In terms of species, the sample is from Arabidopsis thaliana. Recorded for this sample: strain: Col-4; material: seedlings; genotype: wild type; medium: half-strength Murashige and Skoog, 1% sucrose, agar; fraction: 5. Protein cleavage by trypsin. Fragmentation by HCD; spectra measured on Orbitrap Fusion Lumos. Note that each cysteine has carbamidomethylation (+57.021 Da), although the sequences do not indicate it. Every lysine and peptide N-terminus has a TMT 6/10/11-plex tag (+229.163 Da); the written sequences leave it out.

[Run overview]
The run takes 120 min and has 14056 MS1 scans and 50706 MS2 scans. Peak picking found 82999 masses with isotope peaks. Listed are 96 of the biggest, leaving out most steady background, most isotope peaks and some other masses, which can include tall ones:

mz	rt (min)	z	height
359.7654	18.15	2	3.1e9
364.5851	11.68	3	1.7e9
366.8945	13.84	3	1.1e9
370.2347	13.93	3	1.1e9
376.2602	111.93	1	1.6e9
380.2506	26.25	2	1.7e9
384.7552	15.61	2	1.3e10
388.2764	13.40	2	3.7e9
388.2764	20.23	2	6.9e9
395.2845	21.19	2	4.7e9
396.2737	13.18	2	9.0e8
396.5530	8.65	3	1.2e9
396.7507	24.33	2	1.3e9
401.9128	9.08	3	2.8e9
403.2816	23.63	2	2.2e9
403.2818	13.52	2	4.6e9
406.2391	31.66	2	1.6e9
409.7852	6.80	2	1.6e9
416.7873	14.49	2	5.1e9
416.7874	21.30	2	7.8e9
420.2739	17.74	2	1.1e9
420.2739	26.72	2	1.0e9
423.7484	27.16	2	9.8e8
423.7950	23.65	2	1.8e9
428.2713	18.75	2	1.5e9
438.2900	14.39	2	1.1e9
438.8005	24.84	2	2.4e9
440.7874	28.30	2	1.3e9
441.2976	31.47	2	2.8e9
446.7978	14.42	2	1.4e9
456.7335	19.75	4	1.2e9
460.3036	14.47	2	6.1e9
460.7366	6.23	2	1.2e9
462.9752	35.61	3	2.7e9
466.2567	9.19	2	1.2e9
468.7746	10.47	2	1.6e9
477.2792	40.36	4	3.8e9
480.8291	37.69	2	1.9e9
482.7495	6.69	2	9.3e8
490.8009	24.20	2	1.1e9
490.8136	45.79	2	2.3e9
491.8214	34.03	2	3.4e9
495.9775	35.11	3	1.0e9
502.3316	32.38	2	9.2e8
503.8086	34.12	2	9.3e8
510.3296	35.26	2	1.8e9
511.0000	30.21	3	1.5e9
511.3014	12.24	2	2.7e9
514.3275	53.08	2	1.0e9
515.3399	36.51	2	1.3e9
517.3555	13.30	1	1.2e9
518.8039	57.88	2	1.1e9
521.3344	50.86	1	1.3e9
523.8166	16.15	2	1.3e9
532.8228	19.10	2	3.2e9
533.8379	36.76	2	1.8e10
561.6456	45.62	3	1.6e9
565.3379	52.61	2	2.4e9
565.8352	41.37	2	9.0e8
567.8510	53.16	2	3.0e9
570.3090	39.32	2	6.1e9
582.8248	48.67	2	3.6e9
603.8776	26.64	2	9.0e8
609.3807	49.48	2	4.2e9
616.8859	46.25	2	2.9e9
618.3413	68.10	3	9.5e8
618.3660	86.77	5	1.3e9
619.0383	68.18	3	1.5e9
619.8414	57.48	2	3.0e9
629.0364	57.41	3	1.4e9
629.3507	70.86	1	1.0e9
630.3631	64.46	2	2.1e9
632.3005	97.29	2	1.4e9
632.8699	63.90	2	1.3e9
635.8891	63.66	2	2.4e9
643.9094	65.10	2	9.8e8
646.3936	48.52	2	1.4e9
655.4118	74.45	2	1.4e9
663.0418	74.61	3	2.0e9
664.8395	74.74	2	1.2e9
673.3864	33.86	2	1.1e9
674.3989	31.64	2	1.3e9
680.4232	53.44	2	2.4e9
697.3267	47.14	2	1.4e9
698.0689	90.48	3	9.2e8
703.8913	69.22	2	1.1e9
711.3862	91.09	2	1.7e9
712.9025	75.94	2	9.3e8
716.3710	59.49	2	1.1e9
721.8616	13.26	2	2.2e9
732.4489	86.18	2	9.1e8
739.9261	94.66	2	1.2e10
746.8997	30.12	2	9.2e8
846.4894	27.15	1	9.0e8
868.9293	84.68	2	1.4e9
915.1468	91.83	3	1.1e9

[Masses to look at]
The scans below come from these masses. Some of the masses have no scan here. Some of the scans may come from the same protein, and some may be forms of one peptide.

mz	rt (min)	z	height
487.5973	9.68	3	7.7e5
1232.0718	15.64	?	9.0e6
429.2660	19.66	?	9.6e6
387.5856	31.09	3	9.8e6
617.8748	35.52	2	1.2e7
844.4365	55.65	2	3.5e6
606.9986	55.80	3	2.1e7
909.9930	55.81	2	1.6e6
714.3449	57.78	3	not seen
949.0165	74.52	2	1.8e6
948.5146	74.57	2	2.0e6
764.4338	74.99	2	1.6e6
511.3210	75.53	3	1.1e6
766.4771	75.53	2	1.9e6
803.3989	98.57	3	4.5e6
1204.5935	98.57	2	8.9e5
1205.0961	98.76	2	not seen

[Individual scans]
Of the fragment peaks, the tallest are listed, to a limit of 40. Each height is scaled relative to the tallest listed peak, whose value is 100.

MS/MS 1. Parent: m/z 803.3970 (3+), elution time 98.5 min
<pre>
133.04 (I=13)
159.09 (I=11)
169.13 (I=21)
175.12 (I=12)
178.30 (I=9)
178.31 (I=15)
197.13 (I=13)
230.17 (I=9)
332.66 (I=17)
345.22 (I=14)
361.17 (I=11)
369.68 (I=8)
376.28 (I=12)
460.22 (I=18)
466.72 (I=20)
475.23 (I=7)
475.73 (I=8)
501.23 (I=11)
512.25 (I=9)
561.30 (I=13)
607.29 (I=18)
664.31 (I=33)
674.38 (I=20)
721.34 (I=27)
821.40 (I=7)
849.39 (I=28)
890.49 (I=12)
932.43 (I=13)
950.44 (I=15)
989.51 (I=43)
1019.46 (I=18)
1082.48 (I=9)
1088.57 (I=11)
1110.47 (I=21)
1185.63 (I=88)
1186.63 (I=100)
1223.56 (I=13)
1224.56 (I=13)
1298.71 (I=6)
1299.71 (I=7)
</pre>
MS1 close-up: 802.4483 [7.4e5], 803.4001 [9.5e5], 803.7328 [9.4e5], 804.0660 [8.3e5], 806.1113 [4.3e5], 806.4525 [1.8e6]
Annotated peaks: 133.04 = Imm-C(cam) | 159.09 = Imm-W | 169.13 = internal PV-CO | 175.12 = y1 | 197.13 = internal PV | 230.17 = whole tag | 345.22 = y3 | 460.22 = b2 | 512.25 = internal PVWE | 561.30 = y5 | 607.29 = b3 | 664.31 = b4 | 674.38 = y6 | 721.34 = b5 | 821.40 = a6 | 849.39 = b6 | 932.43 = b7-H2O | 950.44 = b7 | 989.51 = y8 | 1082.48 = a8 | 1088.57 = y9 | 1110.47 = b8 | 1185.63 = y10 | 1186.63 = y10 isotope | 1223.56 = b9 | 1224.56 = b9 isotope | 1298.71 = y11 | 1299.71 = y11 isotope
Peptide candidates:
1. DDFGGQTCLPVWELSEGIR, probability 99%
Source protein: Phosphoinositide phospholipase C 2 (PLC2, Q39033)

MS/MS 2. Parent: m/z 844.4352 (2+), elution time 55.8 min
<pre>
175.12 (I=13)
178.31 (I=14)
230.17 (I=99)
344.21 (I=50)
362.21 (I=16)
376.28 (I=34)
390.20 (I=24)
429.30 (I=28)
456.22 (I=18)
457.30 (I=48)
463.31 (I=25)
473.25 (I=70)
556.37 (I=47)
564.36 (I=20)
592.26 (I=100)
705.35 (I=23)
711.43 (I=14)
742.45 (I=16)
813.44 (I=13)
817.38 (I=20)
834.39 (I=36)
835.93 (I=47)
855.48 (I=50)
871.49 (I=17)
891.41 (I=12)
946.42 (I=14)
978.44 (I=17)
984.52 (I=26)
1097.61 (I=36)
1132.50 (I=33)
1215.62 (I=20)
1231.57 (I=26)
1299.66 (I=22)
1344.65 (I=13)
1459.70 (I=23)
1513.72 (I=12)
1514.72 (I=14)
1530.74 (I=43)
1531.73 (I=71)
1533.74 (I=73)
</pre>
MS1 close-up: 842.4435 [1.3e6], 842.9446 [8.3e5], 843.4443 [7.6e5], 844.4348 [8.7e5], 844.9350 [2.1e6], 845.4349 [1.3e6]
Annotated peaks: 175.12 = y1 | 230.17 = whole tag | 344.21 = b1 | 429.30 = a2 | 456.22 = y5-NH3 | 457.30 = b2 | 473.25 = y5 | 556.37 = b3 | 742.45 = b4 | 817.38 = y8 | 835.93 = prec-NH3^2+ | 871.49 = b5 | 946.42 = y9 | 1132.50 = y10 | 1215.62 = b8 | 1231.57 = y11 | 1344.65 = y12
Peptide candidates:
1. NIVWETNEPGSGR, probability 99%
Source protein: Protein ENDOPLASMIC RETICULUM-ARRESTED PEN3 (EAP3, Q9S7R7)
Apparently also in the isolation window: CSDIEGSFTSK (2+, m/z 844.94): 376.28 = y1 | 463.31 = y2 | 564.36 = y3 | 592.26 = b3 | 705.35 = b4 | 711.43 = y4 | 834.39 = b5 | 855.48 = y6 | 891.41 = b6 | 978.44 = b7 | 984.52 = y7 | 1097.61 = y8 | 1299.66 = y10

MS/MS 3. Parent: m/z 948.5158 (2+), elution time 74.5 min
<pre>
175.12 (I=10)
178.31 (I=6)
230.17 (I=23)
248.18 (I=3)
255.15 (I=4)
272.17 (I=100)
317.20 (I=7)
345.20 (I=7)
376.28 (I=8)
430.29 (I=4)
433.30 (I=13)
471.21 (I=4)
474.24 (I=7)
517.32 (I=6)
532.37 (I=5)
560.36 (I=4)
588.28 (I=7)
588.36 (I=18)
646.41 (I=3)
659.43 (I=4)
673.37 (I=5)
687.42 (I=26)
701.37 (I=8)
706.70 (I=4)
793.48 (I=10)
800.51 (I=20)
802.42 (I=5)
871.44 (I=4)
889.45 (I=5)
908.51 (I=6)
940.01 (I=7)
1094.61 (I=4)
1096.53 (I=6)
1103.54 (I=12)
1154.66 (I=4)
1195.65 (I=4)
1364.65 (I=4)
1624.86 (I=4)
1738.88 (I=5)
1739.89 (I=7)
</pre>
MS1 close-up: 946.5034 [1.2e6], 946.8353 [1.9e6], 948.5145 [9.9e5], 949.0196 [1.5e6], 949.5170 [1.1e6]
Annotated peaks: 230.17 = whole tag | 317.20 = a1 | 345.20 = b1 | 376.28 = y1 | 433.30 = y2 | 474.24 = b2 | 532.37 = y3 | 588.28 = b4 | 646.41 = y4 | 673.37 = a5 | 701.37 = b5 | 793.48 = y5 | 802.42 = b6 | 871.44 = b7-H2O | 889.45 = b7 | 908.51 = y6 | 940.01 = prec-NH3^2+ | 1094.61 = y8 | 1103.54 = b9 | 1195.65 = y9 | 1364.65 = b11
Peptide candidates:
1. DEGGITSVDFNVGK, probability 99%
Source protein: Protein Abitram (At1g75980, A0A178W5D9)

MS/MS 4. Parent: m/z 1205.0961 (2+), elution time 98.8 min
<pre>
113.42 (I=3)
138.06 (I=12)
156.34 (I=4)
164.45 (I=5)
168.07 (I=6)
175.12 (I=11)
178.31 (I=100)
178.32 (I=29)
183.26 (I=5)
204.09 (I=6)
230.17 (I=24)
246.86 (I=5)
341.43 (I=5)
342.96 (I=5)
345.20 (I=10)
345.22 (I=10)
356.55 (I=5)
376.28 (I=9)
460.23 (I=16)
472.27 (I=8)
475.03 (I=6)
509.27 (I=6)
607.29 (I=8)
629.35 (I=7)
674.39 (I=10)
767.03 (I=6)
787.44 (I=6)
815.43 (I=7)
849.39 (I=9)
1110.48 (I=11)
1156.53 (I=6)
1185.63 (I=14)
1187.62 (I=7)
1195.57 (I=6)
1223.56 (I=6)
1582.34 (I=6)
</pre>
Annotated peaks: 175.12 = y1 | 230.17 = whole tag | 345.20 = b1 | 345.22 = y3 | 460.23 = b2 | 607.29 = b3 | 674.39 = y6 | 849.39 = b6 | 1110.48 = b8 | 1185.63 = y10 | 1223.56 = b9
Peptide candidates:
1. DDFGGQTCLPVWELSEGIR with an M+1 precursor, probability 99%
Source protein: Phosphoinositide phospholipase C 2 (PLC2, Q39033)

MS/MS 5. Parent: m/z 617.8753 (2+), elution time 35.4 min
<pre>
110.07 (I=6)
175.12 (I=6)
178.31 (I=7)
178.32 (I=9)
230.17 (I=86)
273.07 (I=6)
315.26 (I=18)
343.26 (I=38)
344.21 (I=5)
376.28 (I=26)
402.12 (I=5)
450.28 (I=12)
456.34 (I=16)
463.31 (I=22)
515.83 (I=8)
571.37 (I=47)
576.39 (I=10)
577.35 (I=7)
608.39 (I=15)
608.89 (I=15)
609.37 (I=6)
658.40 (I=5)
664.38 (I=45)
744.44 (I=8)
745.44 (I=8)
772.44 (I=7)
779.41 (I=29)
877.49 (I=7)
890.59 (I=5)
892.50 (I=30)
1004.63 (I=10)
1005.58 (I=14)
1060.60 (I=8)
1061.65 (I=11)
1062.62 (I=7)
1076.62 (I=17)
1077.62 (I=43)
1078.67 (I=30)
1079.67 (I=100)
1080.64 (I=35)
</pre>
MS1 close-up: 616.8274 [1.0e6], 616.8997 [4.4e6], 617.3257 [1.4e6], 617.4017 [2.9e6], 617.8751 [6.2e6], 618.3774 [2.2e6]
Annotated peaks: 230.17 = whole tag | 315.26 = a1 | 343.26 = b1 | 376.28 = y1 | 456.34 = b2 | 463.31 = y2 | 571.37 = b3 | 577.35 = y3 | 658.40 = b4 | 664.38 = y4 | 744.44 = a5 | 772.44 = b5 | 779.41 = y5 | 892.50 = y6
Peptide candidates:
1. LIDSNSK, probability 99%
Source protein: FAM63A-like protein (DUF544) (At4g11860, Q8LE63)

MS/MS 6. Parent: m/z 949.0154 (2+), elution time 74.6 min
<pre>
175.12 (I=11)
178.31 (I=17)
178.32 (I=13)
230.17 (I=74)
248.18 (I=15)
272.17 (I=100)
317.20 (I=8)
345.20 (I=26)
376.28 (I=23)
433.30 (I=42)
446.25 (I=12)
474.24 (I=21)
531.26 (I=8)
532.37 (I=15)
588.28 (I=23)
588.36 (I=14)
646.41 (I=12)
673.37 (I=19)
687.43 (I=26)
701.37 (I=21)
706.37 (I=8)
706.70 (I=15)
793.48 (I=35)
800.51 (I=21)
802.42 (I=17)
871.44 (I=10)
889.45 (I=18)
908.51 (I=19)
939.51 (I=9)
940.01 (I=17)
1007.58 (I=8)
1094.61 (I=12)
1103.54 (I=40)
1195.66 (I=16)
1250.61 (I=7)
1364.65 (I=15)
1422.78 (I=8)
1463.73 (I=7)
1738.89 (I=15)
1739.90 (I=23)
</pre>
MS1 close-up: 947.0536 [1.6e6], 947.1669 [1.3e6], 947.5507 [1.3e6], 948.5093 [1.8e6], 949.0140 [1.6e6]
Annotated peaks: 230.17 = whole tag | 317.20 = a1 | 345.20 = b1 | 376.28 = y1 | 433.30 = y2 | 446.25 = a2 | 474.24 = b2 | 531.26 = b3 | 532.37 = y3 | 588.28 = b4 | 646.41 = y4 | 673.37 = a5 | 701.37 = b5 | 793.48 = y5 | 802.42 = b6 | 871.44 = b7-H2O | 889.45 = b7 | 908.51 = y6 | 939.51 = prec-H2O^2+ | 940.01 = prec-NH3^2+ | 1007.58 = y7 | 1094.61 = y8 | 1103.54 = b9 | 1195.66 = y9 | 1250.61 = b10 | 1364.65 = b11 | 1422.78 = y12 | 1463.73 = b12
Peptide candidates:
1. DEGGITSVDFNVGK with an M+1 precursor, probability 99%
Source protein: Protein Abitram (At1g75980, A0A178W5D9)

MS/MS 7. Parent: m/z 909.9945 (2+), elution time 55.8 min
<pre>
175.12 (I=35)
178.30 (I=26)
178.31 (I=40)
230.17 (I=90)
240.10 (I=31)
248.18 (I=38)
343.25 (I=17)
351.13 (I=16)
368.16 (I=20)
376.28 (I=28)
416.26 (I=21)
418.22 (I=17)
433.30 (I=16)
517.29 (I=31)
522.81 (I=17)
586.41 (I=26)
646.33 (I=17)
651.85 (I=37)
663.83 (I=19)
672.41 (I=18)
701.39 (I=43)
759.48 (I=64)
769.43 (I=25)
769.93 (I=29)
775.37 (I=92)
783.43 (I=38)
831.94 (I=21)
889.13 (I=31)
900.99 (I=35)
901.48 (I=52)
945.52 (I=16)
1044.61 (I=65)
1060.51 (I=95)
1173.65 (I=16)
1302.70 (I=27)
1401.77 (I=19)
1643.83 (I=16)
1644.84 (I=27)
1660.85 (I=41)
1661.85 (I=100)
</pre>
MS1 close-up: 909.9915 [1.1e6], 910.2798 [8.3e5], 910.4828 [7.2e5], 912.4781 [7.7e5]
Annotated peaks: 175.12 = y1 | 230.17 = whole tag | 418.22 = y3 | 517.29 = y4 | 522.81 = b6^2+ | 646.33 = y5 | 651.85 = b8^2+ | 701.39 = b9^2+ | 759.48 = b3 | 775.37 = y6 | 900.99 = prec-H2O^2+ | 901.48 = prec-NH3^2+ | 1044.61 = b6 | 1060.51 = y9 | 1173.65 = b7 | 1302.70 = b8 | 1401.77 = b9
Peptide candidates:
1. GKDLGDEEVWGR, probability 99%
Source protein: Phosphoinositide phospholipase C 2 (PLC2, Q39033)

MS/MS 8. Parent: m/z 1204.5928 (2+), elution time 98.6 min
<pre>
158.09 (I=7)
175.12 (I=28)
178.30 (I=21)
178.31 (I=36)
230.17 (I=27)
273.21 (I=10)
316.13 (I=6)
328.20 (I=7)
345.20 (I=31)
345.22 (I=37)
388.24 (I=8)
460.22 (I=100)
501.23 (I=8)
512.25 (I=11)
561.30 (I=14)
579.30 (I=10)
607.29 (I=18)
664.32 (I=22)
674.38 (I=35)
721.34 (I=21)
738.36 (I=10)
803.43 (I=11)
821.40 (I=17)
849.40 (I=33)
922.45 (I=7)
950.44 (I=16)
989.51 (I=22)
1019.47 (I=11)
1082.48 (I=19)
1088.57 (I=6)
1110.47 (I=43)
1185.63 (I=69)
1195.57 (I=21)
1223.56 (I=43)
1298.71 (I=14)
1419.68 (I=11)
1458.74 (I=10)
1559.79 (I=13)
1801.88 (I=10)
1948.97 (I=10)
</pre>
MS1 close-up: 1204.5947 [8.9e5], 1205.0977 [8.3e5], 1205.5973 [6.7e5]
The same neutral mass as scan 1, in a different charge state and at about the same time. Recurring here: that scan's y1, y3, y5, y6, y8, y9, y10 and y11.
Annotated peaks: 158.09 = y1-NH3 | 175.12 = y1 | 230.17 = whole tag | 316.13 = internal WE | 328.20 = y3-NH3 | 345.20 = b1 | 345.22 = y3 | 460.22 = b2 | 512.25 = internal PVWE | 561.30 = y5 | 579.30 = a3 | 607.29 = b3 | 664.32 = b4 | 674.38 = y6 | 721.34 = b5 | 803.43 = y7 | 821.40 = a6 | 849.40 = b6 | 922.45 = a7 | 950.44 = b7 | 989.51 = y8 | 1082.48 = a8 | 1088.57 = y9 | 1110.47 = b8 | 1185.63 = y10 | 1223.56 = b9 | 1298.71 = y11 | 1419.68 = b11 | 1458.74 = y12 | 1559.79 = y13 | 1801.88 = y16 | 1948.97 = y17
Peptide candidates:
1. DDFGGQTCLPVWELSEGIR, probability 99%
Source protein: Phosphoinositide phospholipase C 2 (PLC2, Q39033)

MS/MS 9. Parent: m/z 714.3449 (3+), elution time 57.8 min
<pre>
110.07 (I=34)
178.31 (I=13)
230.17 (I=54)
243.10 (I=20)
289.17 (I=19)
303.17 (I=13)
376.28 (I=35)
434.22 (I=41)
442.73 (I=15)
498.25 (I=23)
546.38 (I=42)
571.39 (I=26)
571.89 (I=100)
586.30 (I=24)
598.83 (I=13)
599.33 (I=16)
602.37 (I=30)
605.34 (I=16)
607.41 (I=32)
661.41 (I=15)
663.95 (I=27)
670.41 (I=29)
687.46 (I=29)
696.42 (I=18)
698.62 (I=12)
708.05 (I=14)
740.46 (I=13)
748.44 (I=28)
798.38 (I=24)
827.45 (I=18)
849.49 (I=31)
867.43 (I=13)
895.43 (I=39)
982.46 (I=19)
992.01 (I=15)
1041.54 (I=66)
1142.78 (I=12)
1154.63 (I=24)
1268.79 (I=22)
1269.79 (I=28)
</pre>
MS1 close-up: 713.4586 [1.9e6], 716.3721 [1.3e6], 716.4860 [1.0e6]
Annotated peaks: 110.07 = Imm-H | 230.17 = whole tag | 303.17 = b3^2+ | 434.22 = b5^2+ | 498.25 = b6^2+ | 586.30 = y4 | 605.34 = b3 | 798.38 = y6 | 867.43 = b5 | 895.43 = y7 | 982.46 = y8
Peptide candidates:
1. HTHFDQYSPPDFYTR with an M+1 precursor, probability 99%
Source protein: Phosphoinositide phospholipase C 2 (PLC2, Q39033)

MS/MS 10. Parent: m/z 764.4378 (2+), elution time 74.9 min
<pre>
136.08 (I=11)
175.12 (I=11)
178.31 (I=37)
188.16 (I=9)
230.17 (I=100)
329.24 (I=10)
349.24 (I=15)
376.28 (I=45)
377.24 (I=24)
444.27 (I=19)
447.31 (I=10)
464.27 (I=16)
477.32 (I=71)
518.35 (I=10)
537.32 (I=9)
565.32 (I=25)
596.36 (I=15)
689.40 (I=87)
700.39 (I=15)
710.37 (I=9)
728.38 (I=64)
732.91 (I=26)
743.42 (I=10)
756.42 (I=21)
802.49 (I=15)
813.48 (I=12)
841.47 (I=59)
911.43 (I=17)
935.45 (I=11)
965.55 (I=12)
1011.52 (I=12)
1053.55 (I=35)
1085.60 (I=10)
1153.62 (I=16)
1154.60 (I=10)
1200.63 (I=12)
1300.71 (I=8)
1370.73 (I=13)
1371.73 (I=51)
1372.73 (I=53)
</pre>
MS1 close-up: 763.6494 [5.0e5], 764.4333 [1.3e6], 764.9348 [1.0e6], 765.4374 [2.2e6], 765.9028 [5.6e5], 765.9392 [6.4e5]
Annotated peaks: 230.17 = whole tag | 329.24 = b1 | 376.28 = y1 | 444.27 = b2 | 447.31 = y2 | 518.35 = y3
Peptide candidates:
1. VDTGNFFAAK, probability 50%
Source protein: Probable amino-acid acetyltransferase NAGS1, chloroplastic (NAGS1, Q84JF4) (or a close relative), if the peptide is right
Apparently also in the isolation window: FSTYLPDTK (2+, m/z 765.44): 464.27 = b2 | 477.32 = y2 | 565.32 = b3 | 689.40 = y4 | 728.38 = b4 | 802.49 = y5 | 841.47 = b5 | 965.55 = y6 | 1053.55 = b7 | 1154.60 = b8

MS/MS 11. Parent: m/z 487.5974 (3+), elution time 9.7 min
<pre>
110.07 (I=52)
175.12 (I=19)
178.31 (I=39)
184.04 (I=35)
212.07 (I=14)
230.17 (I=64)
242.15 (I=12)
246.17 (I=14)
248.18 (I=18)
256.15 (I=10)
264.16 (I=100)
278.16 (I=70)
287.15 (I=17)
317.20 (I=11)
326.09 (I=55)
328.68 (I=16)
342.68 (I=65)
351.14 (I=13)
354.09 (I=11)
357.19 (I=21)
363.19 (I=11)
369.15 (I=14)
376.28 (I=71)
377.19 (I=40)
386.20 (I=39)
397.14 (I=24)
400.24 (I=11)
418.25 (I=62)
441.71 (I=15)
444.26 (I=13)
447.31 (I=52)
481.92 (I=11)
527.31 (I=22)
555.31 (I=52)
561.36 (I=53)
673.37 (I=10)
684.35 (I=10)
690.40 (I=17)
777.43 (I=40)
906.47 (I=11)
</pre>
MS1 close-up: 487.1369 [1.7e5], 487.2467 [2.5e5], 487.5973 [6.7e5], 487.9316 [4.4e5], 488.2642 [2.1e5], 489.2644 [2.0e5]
Annotated peaks: 110.07 = Imm-H | 230.17 = whole tag | 278.16 = b3^2+ | 317.20 = b1 | 342.68 = b4^2+ | 376.28 = y1 | 377.19 = b5-H2O^2+ | 386.20 = b5^2+ | 400.24 = b2-H2O | 418.25 = b2 | 441.71 = b6-H2O^2+ | 447.31 = y2 | 481.92 = prec-NH3^3+ | 527.31 = a3 | 555.31 = b3 | 561.36 = y3 | 673.37 = y4-NH3 | 684.35 = b4 | 690.40 = y4 | 777.43 = y5 | 906.47 = y6
Peptide candidates:
1. STHESENAK, probability 99%
Source protein: Splicing factor SF3a60 homolog (ATO, Q9FG01)

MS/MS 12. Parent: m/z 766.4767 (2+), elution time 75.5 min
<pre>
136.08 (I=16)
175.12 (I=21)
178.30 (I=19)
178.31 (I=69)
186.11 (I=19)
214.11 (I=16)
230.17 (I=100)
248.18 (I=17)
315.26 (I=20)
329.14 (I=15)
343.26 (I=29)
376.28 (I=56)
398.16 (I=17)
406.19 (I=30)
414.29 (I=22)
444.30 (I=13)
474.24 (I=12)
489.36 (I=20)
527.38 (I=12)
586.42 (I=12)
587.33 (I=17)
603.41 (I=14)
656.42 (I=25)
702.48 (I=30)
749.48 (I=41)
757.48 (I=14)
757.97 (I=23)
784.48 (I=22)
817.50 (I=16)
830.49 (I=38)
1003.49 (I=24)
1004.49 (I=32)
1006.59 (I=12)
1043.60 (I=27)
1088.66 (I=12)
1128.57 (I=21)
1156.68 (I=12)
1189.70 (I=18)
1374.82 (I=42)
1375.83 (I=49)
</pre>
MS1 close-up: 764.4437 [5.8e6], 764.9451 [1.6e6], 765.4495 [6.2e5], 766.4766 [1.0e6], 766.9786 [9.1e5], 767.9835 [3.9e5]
Annotated peaks: 230.17 = whole tag | 315.26 = a1 | 343.26 = b1 | 376.28 = y1 | 444.30 = b2 | 489.36 = y2 | 603.41 = y3 | 702.48 = y4 | 757.48 = prec-H2O^2+ | 757.97 = prec-NH3^2+ | 817.50 = y5 | 830.49 = b6 | 1043.60 = b8 | 1088.66 = y8 | 1156.68 = b9 | 1189.70 = y9
Peptide candidates:
1. LTTGIDVNIK, probability 99%
Source protein: FAM63A-like protein (DUF544) (At4g11860, Q8LE63)

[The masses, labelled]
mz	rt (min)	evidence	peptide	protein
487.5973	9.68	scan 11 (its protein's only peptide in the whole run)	STHESENAK	ATO (rests on one peptide)
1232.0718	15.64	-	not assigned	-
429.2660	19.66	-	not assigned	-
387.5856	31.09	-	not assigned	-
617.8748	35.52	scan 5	LIDSNSK	FAM63A-like protein (DUF544) (Q8LE63)
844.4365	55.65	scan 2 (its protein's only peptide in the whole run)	NIVWETNEPGSGR	EAP3 (rests on one peptide)
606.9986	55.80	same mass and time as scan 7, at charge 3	GKDLGDEEVWGR	PLC2
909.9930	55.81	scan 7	GKDLGDEEVWGR	PLC2
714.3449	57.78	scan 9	HTHFDQYSPPDFYTR with an M+1 precursor	PLC2
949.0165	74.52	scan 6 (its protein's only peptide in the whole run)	DEGGITSVDFNVGK with an M+1 precursor	Protein Abitram (A0A178W5D9) (rests on one peptide)
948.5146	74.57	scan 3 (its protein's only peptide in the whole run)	DEGGITSVDFNVGK	Protein Abitram (A0A178W5D9) (rests on one peptide)
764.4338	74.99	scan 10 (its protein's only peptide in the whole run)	VDTGNFFAAK (uncertain)	NAGS1 (or a close relative), if the peptide is right (rests on one peptide)
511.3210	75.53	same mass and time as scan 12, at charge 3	LTTGIDVNIK	FAM63A-like protein (DUF544) (Q8LE63)
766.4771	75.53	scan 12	LTTGIDVNIK	FAM63A-like protein (DUF544) (Q8LE63)
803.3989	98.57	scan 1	DDFGGQTCLPVWELSEGIR	PLC2
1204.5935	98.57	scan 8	DDFGGQTCLPVWELSEGIR	PLC2
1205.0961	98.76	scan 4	DDFGGQTCLPVWELSEGIR with an M+1 precursor	PLC2

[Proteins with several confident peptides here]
- Scans 1, 4, 7, 8 and 9: 3 peptides of Phosphoinositide phospholipase C 2 (PLC2, Q39033). These scans cover residues 265-276, 470-484 and 539-557 of its 581 residues.
- Scans 5 and 12: 2 peptides of FAM63A-like protein (DUF544) (At4g11860, Q8LE63). These scans cover residues 98-104 and 130-139 of its 682 residues.